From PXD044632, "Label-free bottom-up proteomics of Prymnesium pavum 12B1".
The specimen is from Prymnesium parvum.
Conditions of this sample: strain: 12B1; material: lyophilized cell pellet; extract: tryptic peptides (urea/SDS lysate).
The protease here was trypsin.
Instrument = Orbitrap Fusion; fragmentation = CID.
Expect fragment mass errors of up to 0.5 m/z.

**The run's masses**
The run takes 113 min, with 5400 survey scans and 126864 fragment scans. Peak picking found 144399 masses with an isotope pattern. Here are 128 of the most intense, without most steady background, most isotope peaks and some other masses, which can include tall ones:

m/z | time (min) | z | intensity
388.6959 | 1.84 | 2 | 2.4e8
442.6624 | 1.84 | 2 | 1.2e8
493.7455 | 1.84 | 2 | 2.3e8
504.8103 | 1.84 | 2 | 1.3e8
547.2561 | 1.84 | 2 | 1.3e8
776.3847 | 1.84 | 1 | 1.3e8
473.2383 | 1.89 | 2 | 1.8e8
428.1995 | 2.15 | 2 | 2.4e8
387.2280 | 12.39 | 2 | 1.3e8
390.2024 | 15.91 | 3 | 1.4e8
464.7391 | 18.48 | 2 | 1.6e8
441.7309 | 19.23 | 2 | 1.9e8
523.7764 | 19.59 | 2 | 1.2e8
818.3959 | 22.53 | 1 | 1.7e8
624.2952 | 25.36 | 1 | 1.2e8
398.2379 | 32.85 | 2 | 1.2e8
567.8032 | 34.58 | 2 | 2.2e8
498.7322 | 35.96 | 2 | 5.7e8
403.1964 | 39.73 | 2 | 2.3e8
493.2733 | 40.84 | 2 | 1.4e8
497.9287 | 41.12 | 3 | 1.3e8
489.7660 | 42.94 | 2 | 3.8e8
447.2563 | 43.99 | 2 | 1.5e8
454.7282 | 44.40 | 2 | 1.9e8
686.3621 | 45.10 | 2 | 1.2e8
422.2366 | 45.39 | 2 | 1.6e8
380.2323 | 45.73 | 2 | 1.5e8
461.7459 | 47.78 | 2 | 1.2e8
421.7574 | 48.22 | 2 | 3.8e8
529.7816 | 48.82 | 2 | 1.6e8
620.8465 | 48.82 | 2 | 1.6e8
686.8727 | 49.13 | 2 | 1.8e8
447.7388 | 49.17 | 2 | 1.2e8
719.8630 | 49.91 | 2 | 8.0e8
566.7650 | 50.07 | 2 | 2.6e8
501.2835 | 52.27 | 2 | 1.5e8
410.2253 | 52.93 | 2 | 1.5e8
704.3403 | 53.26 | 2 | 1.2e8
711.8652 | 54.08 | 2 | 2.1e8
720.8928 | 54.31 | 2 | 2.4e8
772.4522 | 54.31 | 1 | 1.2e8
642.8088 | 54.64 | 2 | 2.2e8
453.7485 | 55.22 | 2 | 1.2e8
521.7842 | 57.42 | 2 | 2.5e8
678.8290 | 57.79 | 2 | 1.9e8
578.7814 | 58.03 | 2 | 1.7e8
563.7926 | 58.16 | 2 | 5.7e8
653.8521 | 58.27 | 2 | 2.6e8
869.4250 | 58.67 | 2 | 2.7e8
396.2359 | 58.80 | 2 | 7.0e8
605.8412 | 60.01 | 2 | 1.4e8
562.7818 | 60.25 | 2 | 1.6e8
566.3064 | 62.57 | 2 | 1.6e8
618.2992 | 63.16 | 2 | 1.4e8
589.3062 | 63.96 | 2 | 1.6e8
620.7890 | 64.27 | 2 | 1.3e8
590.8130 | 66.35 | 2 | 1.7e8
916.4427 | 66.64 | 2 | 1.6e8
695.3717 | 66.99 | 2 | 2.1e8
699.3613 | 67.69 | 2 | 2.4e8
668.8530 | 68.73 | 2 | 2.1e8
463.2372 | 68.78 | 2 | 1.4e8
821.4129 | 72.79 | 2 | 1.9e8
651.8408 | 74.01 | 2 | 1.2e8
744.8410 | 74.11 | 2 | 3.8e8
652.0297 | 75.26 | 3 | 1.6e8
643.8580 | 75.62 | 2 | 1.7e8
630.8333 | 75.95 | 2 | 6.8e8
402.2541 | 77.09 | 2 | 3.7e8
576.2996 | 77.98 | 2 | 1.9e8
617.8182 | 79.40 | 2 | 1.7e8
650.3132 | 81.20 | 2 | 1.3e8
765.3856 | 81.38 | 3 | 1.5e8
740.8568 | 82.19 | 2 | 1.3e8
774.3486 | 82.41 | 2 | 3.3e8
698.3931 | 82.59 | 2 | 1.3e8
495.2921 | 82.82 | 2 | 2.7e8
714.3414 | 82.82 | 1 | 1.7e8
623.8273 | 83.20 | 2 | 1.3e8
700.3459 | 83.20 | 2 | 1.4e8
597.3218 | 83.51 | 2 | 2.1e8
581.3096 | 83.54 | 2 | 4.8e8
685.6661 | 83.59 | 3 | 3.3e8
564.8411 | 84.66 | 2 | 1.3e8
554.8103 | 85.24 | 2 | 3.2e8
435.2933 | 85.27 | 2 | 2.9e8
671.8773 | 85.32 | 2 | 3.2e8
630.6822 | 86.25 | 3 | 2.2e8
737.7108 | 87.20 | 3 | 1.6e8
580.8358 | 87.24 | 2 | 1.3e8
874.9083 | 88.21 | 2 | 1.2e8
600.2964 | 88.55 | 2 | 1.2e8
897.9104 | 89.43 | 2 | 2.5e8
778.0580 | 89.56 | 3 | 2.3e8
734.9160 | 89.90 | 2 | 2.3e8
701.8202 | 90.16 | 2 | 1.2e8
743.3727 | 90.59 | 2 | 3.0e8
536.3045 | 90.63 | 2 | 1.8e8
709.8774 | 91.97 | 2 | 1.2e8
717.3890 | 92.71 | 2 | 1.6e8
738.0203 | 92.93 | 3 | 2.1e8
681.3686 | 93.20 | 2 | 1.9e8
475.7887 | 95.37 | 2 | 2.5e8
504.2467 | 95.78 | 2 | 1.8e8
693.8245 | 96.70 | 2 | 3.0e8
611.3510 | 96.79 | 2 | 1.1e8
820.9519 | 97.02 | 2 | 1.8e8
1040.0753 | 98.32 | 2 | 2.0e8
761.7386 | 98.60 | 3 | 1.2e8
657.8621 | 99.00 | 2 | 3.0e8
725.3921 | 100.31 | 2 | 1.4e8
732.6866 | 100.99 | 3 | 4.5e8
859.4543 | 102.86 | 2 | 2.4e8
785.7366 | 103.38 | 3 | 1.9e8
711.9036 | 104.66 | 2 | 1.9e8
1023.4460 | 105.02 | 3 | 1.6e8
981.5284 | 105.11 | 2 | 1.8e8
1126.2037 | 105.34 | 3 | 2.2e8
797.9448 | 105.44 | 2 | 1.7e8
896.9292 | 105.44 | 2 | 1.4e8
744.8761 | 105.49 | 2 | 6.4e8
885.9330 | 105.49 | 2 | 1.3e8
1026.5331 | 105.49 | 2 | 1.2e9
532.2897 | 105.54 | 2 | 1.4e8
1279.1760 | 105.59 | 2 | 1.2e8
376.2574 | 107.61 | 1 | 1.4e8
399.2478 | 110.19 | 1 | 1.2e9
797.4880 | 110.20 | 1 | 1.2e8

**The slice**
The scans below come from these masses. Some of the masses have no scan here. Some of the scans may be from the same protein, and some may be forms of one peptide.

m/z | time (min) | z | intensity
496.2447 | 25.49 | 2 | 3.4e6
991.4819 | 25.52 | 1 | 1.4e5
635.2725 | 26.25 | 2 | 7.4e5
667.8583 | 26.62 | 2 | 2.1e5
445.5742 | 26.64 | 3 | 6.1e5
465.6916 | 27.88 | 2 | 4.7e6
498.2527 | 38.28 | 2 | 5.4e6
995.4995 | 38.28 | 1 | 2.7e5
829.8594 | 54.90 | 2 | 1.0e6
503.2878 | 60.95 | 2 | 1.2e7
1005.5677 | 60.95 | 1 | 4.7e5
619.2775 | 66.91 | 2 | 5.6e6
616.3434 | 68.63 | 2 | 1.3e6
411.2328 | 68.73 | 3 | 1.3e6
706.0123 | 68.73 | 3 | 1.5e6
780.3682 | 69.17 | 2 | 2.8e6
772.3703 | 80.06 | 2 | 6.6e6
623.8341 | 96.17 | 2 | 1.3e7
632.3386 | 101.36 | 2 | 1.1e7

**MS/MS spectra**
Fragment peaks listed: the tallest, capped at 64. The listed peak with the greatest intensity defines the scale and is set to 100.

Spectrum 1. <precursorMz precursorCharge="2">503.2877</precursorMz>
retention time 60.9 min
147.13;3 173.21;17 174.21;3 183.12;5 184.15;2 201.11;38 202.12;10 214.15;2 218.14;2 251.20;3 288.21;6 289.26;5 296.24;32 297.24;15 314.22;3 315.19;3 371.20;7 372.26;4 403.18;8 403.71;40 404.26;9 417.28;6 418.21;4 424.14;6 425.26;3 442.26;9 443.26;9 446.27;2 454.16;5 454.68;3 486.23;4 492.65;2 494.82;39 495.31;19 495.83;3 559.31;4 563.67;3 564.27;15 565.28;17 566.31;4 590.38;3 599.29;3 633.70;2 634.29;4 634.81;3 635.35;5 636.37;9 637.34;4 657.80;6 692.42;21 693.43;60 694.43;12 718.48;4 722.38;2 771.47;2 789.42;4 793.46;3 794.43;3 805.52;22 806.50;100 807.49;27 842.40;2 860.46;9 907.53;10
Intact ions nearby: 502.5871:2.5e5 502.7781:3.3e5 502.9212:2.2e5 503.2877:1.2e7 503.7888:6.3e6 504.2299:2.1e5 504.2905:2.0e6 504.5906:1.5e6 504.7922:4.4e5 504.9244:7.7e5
Leading candidate: VTLGAFQAAK - 0.99
Source protein: ABC transporter domain-containing protein (AB1Y20_005507, A0AB34J6F6)
Fragment ions:
147.13 y1
218.14 y2
417.28 y4
564.27 y5
635.35 y6
692.42 y7
805.52 y8
403.71 y8^2+
201.11 b2
314.22 b3
371.20 b4
442.26 b5
183.12 b2-H2O
296.24 b3-H2O
771.47 b8-NH3
842.40 b9-NH3
173.21 a2

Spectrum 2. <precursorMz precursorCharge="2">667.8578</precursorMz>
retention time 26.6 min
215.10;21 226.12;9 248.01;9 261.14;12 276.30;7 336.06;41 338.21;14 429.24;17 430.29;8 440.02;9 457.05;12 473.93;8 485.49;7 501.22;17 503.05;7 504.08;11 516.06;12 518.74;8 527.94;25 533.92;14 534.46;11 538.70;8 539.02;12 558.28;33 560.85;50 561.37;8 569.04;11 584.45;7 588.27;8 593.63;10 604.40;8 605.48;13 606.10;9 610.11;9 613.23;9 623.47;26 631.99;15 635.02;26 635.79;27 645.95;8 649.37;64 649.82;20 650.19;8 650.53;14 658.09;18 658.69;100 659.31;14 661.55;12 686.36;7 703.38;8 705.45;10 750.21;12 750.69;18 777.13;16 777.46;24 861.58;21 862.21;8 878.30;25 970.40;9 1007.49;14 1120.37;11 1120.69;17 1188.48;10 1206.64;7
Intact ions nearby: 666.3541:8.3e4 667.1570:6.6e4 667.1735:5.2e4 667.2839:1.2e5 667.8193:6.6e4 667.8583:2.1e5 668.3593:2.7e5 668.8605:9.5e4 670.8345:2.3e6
Leading candidate: TLLEQTDKTSAK - 0.99
Source protein: ABC transporter domain-containing protein (AB1Y20_005507, A0AB34J6F6)
Fragment ions:
534.46 y5
649.37 y6
750.21 y7
878.30 y8
440.02 y8^2+
1007.49 y9
1120.69 y10
560.85 y10^2+
215.10 b2
686.36 b6
1188.48 b11
429.24 a4
658.69 precursor-H2O^2+

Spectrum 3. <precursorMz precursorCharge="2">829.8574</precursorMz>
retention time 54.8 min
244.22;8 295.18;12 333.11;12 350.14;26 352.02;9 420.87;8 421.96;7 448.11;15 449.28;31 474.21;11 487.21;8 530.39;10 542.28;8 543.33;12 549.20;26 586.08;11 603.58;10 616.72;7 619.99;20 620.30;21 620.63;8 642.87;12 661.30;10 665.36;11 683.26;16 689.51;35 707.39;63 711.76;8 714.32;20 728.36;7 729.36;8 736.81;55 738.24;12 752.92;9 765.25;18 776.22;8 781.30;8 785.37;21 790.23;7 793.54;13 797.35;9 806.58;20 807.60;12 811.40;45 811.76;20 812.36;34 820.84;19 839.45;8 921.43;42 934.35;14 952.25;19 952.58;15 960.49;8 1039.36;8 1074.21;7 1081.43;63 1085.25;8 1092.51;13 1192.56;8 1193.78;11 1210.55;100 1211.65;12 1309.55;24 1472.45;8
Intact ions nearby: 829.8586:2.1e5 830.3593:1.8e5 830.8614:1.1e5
Leading candidate: SVYVEC(cam)DVSATDADK - 0.99
Source protein: ABC transporter domain-containing protein (AB1Y20_005507, A0AB34J6F6)
Fragment ions:
333.11 y3
448.11 y4
549.20 y5
620.30 y6
707.39 y7
806.58 y8
921.43 y9
1081.43 y10
1210.55 y11
1309.55 y12
1472.45 y13
736.81 y13^2+
350.14 b3
449.28 b4
738.24 b6
952.25 b8
1039.36 b9
244.22 y2-H2O
1192.56 y11-H2O
934.35 b8-H2O
1092.51 b10-H2O
820.84 precursor-H2O^2+
807.60 y8 iso1

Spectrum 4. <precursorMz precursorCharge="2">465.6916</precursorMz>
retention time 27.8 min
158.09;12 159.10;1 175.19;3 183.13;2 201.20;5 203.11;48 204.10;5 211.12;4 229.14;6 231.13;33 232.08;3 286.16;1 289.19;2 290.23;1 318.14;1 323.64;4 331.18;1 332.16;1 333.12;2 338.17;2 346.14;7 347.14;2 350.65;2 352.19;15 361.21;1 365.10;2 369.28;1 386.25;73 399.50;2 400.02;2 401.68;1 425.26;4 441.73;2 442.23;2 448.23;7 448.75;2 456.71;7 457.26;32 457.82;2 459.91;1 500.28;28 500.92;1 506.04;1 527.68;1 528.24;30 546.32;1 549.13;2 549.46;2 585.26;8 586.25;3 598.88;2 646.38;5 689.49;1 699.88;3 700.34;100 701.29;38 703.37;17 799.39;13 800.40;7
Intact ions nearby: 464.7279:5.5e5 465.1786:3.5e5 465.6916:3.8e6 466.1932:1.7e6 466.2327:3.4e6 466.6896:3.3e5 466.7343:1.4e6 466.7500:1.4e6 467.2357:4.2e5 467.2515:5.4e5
Leading candidate: MVDC(cam)SYR - 0.99
Source protein: ABC transporter domain-containing protein (AB1Y20_005507, A0AB34J6F6)
Fragment ions:
175.19 y1
338.17 y2
425.26 y3
585.26 y4
700.34 y5
799.39 y6
231.13 b2
346.14 b3
158.09 y1-NH3
203.11 a2
456.71 precursor-H2O^2+
586.25 y4 iso1
701.29 y5 iso1
800.40 y6 iso1

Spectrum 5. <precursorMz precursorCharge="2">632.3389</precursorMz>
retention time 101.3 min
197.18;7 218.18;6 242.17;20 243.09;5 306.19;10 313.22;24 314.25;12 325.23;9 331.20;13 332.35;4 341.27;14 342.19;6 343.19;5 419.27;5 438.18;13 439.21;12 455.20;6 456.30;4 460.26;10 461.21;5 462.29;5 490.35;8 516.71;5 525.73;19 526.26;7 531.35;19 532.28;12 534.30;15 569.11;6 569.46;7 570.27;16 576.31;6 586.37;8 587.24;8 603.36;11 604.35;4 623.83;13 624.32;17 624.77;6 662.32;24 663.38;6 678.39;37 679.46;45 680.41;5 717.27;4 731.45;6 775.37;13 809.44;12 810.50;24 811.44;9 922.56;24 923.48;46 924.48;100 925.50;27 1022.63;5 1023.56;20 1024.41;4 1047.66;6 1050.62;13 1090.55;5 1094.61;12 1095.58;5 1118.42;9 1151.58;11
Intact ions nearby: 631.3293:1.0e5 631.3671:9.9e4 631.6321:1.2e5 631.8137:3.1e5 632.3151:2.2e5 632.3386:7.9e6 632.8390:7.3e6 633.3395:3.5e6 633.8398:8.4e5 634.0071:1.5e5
Leading candidate: LGAVNMFAELAK - 0.99
Source protein: ABC transporter domain-containing protein (AB1Y20_005507, A0AB34J6F6)
Fragment ions:
218.18 y2
331.20 y3
460.26 y4
531.35 y5
678.39 y6
809.44 y7
923.48 y8
1022.63 y9
242.17 b3
341.27 b4
455.20 b5
586.37 b6
438.18 b5-NH3
313.22 a4 or y3-H2O

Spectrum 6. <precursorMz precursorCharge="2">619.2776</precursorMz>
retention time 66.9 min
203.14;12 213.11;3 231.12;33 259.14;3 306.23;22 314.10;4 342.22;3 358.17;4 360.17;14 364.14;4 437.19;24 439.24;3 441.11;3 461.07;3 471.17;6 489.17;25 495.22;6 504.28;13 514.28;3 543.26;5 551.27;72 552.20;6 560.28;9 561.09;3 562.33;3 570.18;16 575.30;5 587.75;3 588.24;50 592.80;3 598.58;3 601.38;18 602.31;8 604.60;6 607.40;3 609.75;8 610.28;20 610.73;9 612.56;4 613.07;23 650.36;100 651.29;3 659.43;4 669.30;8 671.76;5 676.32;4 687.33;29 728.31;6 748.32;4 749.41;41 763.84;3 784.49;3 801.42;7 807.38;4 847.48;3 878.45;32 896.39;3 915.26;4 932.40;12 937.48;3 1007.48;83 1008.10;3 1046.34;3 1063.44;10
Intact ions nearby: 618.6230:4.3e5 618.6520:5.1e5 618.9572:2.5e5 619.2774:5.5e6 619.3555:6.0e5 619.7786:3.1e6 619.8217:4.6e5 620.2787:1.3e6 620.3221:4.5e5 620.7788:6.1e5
Leading candidate: TEEEVVNMMR - 0.99
Source protein: ABC transporter domain-containing protein (AB1Y20_005507, A0AB34J6F6)
Fragment ions:
306.23 y2
437.19 y3
551.27 y4
650.36 y5
749.41 y6
878.45 y7
1007.48 y8
504.28 y8^2+
231.12 b2
360.17 b3
489.17 b4
588.24 b5
687.33 b6
801.42 b7
932.40 b8
1063.44 b9
213.11 b2-H2O
342.22 b3-H2O
471.17 b4-H2O
570.18 b5-H2O
669.30 b6-H2O
1046.34 b9-NH3
203.14 a2
610.28 precursor-H2O^2+
552.20 y4 iso1
651.29 y5 iso1

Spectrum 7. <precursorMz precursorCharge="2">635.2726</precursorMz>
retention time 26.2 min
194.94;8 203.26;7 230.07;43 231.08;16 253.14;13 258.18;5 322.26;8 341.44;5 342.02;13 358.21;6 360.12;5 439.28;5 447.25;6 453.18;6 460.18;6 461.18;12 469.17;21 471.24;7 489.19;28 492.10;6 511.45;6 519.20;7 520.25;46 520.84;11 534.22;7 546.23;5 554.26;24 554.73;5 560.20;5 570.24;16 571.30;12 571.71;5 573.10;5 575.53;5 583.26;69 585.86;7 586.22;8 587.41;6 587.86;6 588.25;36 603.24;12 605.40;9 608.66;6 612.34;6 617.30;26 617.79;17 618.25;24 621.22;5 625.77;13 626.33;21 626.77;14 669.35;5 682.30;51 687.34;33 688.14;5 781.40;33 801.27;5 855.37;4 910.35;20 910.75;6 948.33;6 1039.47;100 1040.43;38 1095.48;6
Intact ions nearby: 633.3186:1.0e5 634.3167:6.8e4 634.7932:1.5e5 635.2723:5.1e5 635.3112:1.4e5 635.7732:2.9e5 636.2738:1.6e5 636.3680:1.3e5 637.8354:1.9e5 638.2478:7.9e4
Compared with scan 6, the neutral mass is about 31.99 Da heavier. The peaks in common include scan 6's b2, b3, b4, b5, b6 and b7. Moved by the same mass: scan 6's b9 to 1095.48, y3 to 469.17, y4 to 583.26, y5 to 682.30, y6 to 781.40.
Leading candidate: TEEEVVNM(ox)M(ox)R - 0.99
Source protein: ABC transporter domain-containing protein (AB1Y20_005507, A0AB34J6F6)
Fragment ions:
322.26 y2
469.17 y3
583.26 y4
682.30 y5
781.40 y6
910.35 y7
1039.47 y8
520.25 y8^2+
231.08 b2
360.12 b3
489.19 b4
588.25 b5
687.34 b6
801.27 b7
948.33 b8
1095.48 b9
471.24 b4-H2O
570.24 b5-H2O
669.35 b6-H2O
203.26 a2
461.18 a4
342.02 b3-H2O or y5^2+
626.33 precursor-H2O^2+
1040.43 y8 iso1

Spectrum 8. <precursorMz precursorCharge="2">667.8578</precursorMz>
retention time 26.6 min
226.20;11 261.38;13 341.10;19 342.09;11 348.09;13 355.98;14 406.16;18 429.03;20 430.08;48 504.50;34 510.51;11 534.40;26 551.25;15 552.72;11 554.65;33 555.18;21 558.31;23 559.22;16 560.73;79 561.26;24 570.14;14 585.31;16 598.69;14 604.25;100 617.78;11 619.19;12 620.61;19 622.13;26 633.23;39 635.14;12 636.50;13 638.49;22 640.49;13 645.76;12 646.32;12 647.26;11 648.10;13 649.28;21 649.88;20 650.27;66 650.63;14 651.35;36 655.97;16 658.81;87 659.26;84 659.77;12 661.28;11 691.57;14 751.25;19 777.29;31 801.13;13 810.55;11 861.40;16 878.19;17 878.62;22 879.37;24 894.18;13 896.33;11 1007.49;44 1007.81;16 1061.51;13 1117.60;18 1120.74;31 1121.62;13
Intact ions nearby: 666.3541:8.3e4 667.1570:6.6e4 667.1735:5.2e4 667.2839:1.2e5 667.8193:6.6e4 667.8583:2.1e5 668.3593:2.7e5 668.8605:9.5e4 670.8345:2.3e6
Same precursor as scan 2 and at about the same time. Recurring here: that scan's y5, y6, y8, y9, y10 and y10^2+.
Leading candidate: TLLEQTDKTSAK - 0.99
Source protein: ABC transporter domain-containing protein (AB1Y20_005507, A0AB34J6F6)
Fragment ions:
406.16 y4
534.40 y5
649.28 y6
878.62 y8
1007.49 y9
504.50 y9^2+
1120.74 y10
560.73 y10^2+
585.31 b5
1117.60 b10
658.81 precursor-H2O^2+
1121.62 y10 iso1

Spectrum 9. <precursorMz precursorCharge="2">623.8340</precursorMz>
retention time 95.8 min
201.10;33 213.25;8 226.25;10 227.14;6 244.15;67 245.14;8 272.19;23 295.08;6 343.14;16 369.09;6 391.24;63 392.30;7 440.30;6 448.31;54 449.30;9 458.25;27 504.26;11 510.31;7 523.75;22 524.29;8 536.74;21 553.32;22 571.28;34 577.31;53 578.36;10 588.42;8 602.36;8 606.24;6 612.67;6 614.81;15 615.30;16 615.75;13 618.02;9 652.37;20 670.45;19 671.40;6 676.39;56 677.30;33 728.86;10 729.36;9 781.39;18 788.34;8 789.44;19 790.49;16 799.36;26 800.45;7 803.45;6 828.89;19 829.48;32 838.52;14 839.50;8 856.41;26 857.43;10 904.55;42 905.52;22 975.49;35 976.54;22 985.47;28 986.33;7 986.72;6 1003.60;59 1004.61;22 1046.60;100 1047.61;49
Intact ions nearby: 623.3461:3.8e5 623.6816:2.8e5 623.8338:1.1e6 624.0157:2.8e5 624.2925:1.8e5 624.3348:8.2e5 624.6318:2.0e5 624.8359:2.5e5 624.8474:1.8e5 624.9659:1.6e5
Leading candidate: SIAADLVEGFPK - 0.99
Source protein: ABC transporter domain-containing protein (AB1Y20_005507, A0AB34J6F6)
Fragment ions:
391.24 y3
448.31 y4
577.31 y5
676.39 y6
789.44 y7
904.55 y8
975.49 y9
1046.60 y10
523.75 y10^2+
201.10 b2
272.19 b3
343.14 b4
458.25 b5
571.28 b6
670.45 b7
799.36 b8
856.41 b9
1003.60 b10
226.25 y2-H2O
440.30 b5-H2O
553.32 b6-H2O
652.37 b7-H2O
781.39 b8-H2O
838.52 b9-H2O
985.47 b10-H2O
244.15 y2 or a3
614.81 precursor-H2O^2+
392.30 y3 iso1
449.30 y4 iso1
578.36 y5 iso1
671.40 b7 iso1
800.45 b8 iso1
839.50 b9-H2O iso1
857.43 b9 iso1
905.52 y8 iso1
976.54 y9 iso1
986.33 b10-H2O iso1
1004.61 b10 iso1
1047.61 y10 iso1

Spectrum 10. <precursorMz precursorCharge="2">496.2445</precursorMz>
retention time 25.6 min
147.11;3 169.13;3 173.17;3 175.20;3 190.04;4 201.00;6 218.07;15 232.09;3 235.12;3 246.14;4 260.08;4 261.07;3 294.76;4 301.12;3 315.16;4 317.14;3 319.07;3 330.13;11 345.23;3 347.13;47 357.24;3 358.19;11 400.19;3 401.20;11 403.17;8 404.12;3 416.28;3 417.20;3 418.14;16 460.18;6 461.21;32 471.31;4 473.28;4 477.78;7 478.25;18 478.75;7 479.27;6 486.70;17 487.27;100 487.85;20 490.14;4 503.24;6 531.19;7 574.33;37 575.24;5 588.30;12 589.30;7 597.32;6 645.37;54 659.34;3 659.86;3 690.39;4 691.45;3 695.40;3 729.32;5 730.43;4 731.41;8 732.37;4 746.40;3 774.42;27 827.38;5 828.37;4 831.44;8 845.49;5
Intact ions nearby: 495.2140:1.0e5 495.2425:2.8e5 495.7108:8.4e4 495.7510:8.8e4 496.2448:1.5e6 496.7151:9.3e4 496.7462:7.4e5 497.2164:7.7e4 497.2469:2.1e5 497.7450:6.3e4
Leading candidate: C(cam)GEALNTVK - 0.99
Source protein: ABC transporter domain-containing protein (AB1Y20_005507, A0AB34J6F6)
Fragment ions:
147.11 y1
246.14 y2
461.21 y4
574.33 y5
645.37 y6
774.42 y7
831.44 y8
218.07 b2
418.14 b4
531.19 b5
746.40 b7
845.49 b8
400.19 b4-H2O
729.32 b7-NH3
827.38 b8-H2O
190.04 a2
319.07 a3
503.24 a5
330.13 y3-NH3 or b3-NH3
347.13 b3 or y3
487.27 precursor-H2O^2+
575.24 y5 iso1

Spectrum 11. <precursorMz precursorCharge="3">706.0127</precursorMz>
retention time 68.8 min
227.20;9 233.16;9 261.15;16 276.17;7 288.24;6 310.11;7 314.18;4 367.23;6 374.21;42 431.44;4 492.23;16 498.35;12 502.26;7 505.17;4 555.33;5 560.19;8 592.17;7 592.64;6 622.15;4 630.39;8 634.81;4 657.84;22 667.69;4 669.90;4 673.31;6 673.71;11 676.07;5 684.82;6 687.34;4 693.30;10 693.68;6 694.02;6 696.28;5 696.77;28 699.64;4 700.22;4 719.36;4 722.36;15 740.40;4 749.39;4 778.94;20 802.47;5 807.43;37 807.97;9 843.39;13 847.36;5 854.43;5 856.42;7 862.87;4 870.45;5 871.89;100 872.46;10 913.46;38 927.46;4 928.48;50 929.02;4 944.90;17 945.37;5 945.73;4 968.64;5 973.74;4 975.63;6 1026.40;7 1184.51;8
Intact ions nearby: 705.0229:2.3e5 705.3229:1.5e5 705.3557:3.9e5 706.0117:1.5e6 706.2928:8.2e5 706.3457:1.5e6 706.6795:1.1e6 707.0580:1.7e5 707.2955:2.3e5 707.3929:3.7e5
Leading candidate: M(ox)LIGELEPNEGEGRGEITR - 0.90
Source protein: ABC transporter domain-containing protein (AB1Y20_005507, A0AB34J6F6)
Fragment ions:
276.17 y2
657.84 y12^2+
722.36 y13^2+
778.94 y14^2+
843.39 y15^2+
871.89 y16^2+
928.48 y17^2+
261.15 b2
374.21 b3
431.44 b4
560.19 b5
673.31 b6
802.47 b7
693.30 b13^2+
498.35 b9-H2O^2+
233.16 a2

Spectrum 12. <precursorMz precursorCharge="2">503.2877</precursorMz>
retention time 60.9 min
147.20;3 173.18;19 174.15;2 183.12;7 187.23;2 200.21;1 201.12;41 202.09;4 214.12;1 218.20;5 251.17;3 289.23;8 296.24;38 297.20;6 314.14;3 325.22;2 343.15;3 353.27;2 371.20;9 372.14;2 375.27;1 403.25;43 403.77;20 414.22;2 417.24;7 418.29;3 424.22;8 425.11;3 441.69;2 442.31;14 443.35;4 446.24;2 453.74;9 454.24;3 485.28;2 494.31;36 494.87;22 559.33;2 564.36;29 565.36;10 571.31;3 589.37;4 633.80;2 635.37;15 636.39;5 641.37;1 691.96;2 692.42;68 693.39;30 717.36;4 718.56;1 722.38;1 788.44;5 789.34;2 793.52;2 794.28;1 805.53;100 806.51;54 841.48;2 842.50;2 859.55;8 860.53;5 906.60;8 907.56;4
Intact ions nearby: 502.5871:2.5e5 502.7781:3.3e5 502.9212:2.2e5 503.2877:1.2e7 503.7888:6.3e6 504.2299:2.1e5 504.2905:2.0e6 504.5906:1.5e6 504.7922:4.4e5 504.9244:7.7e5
Same precursor as scan 1 and at about the same time. Recurring here: scan 1's y1, y2, y4, y5, y6, y7, y8 and y8^2+.
Leading candidate: VTLGAFQAAK - 0.99
Source protein: ABC transporter domain-containing protein (AB1Y20_005507, A0AB34J6F6)
Fragment ions:
147.20 y1
218.20 y2
289.23 y3
417.24 y4
564.36 y5
635.37 y6
692.42 y7
805.53 y8
403.25 y8^2+
906.60 y9
453.74 y9^2+
201.12 b2
314.14 b3
371.20 b4
442.31 b5
589.37 b6
717.36 b7
859.55 b9
183.12 b2-H2O
296.24 b3-H2O
424.22 b5-H2O
571.31 b6-H2O
842.50 b9-NH3
173.18 a2
494.31 precursor-H2O^2+
372.14 b4 iso1
425.11 b5-H2O iso1
443.35 b5 iso1
565.36 y5 iso1
636.39 y6 iso1
693.39 y7 iso1
718.56 b7 iso1
806.51 y8 iso1
860.53 b9 iso1
907.56 y9 iso1

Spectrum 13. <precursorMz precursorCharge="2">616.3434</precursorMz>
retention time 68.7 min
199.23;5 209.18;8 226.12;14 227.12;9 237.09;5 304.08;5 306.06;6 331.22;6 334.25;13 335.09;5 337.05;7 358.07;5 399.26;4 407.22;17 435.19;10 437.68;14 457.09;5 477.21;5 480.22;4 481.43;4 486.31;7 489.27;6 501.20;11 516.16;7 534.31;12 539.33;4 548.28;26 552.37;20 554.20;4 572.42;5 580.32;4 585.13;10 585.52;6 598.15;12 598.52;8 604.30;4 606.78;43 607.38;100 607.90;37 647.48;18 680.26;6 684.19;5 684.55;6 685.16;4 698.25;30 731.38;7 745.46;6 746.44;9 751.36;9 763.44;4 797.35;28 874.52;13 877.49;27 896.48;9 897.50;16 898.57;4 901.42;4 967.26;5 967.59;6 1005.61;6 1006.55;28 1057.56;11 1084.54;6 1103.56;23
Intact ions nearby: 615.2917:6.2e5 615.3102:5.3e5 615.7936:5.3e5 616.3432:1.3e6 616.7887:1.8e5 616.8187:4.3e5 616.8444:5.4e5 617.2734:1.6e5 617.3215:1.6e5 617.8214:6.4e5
Leading candidate: KPEMVVPYLR - 0.99
Source protein: ABC transporter domain-containing protein (AB1Y20_005507, A0AB34J6F6)
Fragment ions:
548.28 y4
647.48 y5
746.44 y6
877.49 y7
1006.55 y8
1103.56 y9
552.37 y9^2+
226.12 b2
486.31 b4
1057.56 b9
209.18 b2-NH3
763.44 b7-H2O
607.38 precursor-H2O^2+

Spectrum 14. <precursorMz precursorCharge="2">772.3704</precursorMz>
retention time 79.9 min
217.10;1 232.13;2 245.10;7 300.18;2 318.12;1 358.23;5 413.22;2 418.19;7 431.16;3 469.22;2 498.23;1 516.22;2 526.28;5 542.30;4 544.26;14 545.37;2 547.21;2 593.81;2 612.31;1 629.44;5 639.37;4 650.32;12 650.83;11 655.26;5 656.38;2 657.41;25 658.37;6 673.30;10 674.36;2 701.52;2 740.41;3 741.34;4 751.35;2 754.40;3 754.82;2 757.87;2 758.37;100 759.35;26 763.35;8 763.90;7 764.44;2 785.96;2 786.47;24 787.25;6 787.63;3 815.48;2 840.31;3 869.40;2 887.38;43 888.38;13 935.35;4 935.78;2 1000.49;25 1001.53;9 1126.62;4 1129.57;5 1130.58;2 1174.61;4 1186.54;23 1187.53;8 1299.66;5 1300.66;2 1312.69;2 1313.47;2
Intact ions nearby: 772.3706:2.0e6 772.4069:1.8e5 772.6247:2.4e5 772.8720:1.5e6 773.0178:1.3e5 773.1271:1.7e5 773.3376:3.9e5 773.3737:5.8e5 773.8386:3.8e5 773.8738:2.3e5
Leading candidate: MLIGELEPNEGEGR - 0.99
Source protein: ABC transporter domain-containing protein (AB1Y20_005507, A0AB34J6F6)
Fragment ions:
232.13 y2
418.19 y4
758.37 y7
887.38 y8
1000.49 y9
1129.57 y10
1186.54 y11
1299.66 y12
650.32 y12^2+
245.10 b2
358.23 b3
544.26 b5
657.41 b6
786.47 b7
1126.62 b10
1312.69 b12
740.41 y7-H2O
741.34 y7-NH3
869.40 y8-H2O
526.28 b5-H2O
639.37 b6-H2O
629.44 a6
763.35 precursor-H2O^2+
545.37 b5 iso1
658.37 b6 iso1
759.35 y7 iso1
888.38 y8 iso1
1001.53 y9 iso1
1130.58 y10 iso1
1187.53 y11 iso1
1300.66 y12 iso1

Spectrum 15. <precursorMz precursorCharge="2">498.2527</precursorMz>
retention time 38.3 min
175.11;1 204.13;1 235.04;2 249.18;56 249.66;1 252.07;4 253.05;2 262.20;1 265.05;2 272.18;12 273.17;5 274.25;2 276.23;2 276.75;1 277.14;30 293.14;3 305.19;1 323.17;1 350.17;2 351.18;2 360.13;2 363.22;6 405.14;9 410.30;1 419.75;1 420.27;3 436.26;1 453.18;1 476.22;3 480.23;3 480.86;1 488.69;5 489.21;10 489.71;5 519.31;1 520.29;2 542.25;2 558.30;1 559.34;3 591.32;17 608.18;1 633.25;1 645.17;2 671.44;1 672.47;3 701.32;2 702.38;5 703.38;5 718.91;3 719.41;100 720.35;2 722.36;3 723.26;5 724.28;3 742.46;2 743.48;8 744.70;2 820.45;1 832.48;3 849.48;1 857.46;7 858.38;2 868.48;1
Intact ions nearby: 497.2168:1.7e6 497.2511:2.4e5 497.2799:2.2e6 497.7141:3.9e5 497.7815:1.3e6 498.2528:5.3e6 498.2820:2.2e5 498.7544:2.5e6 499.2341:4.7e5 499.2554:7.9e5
Leading candidate: YIQDLSEK - 0.99
Source protein: ABC transporter domain-containing protein (AB1Y20_005507, A0AB34J6F6)
Fragment ions:
363.22 y3
476.22 y4
591.32 y5
719.41 y6
832.48 y7
277.14 b2
405.14 b3
520.29 b4
720.35 b6
701.32 y6-H2O
249.18 a2
489.21 precursor-H2O^2+

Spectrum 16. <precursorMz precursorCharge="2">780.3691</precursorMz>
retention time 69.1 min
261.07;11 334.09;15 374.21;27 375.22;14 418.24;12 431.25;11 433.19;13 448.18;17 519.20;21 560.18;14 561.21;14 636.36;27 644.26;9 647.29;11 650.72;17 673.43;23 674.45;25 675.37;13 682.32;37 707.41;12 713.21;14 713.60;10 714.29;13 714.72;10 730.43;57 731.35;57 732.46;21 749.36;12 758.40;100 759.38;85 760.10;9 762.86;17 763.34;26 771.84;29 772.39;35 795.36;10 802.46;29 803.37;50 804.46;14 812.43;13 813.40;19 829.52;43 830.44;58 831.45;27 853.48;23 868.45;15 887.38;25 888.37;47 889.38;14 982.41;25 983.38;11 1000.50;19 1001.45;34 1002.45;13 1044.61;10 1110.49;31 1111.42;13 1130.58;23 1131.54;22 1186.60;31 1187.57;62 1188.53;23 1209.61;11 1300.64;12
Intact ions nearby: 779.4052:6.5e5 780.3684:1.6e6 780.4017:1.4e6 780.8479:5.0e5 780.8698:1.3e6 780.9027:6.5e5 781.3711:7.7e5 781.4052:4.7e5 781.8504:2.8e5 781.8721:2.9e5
Compared with scan 14, the neutral mass is about 16.00 Da heavier. Recurring here: scan 14's y4, y7, y8, y9 and y11. Shifted by that mass: that scan's b2 to 261.07, b3 to 374.21, b5 to 560.18, b6 to 673.43, b7 to 802.46.
Leading candidate: M(ox)LIGELEPNEGEGR - 0.99
Source protein: ABC transporter domain-containing protein (AB1Y20_005507, A0AB34J6F6)
Fragment ions:
418.24 y4
758.40 y7
887.38 y8
1000.50 y9
1186.60 y11
261.07 b2
374.21 b3
431.25 b4
560.18 b5
673.43 b6
802.46 b7
644.26 y6-NH3
1300.64 a12

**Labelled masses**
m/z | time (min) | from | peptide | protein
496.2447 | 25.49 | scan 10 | C(cam)GEALNTVK | ABC transporter domain-containing protein (A0AB34J6F6)
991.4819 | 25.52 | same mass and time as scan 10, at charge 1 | C(cam)GEALNTVK | ABC transporter domain-containing protein (A0AB34J6F6)
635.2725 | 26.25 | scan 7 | TEEEVVNM(ox)M(ox)R | ABC transporter domain-containing protein (A0AB34J6F6)
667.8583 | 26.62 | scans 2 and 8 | TLLEQTDKTSAK | ABC transporter domain-containing protein (A0AB34J6F6)
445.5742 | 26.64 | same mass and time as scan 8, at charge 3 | TLLEQTDKTSAK | ABC transporter domain-containing protein (A0AB34J6F6)
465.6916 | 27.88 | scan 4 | MVDC(cam)SYR | ABC transporter domain-containing protein (A0AB34J6F6)
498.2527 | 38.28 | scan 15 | YIQDLSEK | ABC transporter domain-containing protein (A0AB34J6F6)
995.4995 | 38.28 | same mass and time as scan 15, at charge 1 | YIQDLSEK | ABC transporter domain-containing protein (A0AB34J6F6)
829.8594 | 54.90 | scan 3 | SVYVEC(cam)DVSATDADK | ABC transporter domain-containing protein (A0AB34J6F6)
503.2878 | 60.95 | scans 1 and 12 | VTLGAFQAAK | ABC transporter domain-containing protein (A0AB34J6F6)
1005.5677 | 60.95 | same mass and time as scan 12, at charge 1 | VTLGAFQAAK | ABC transporter domain-containing protein (A0AB34J6F6)
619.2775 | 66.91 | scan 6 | TEEEVVNMMR | ABC transporter domain-containing protein (A0AB34J6F6)
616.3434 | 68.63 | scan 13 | KPEMVVPYLR | ABC transporter domain-containing protein (A0AB34J6F6)
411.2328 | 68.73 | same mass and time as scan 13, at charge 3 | KPEMVVPYLR | ABC transporter domain-containing protein (A0AB34J6F6)
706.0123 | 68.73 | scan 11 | M(ox)LIGELEPNEGEGRGEITR | ABC transporter domain-containing protein (A0AB34J6F6)
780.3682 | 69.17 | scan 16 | M(ox)LIGELEPNEGEGR | ABC transporter domain-containing protein (A0AB34J6F6)
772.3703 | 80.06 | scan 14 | MLIGELEPNEGEGR | ABC transporter domain-containing protein (A0AB34J6F6)
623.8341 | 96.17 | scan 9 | SIAADLVEGFPK | ABC transporter domain-containing protein (A0AB34J6F6)
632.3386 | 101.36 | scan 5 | LGAVNMFAELAK | ABC transporter domain-containing protein (A0AB34J6F6)

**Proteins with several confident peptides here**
- Scans 1, 2, 3, 4, 5, 6, 7, 8, 9, 10, 11, 12, 13, 14, 15 and 16: 12 peptides of ABC transporter domain-containing protein (AB1Y20_005507, A0AB34J6F6). These scans cover residues 16-27, 127-138, 292-310, 355-364, 449-460, 464-478, 494-503, 560-567, 648-654 and 692-710 of its 1045 residues.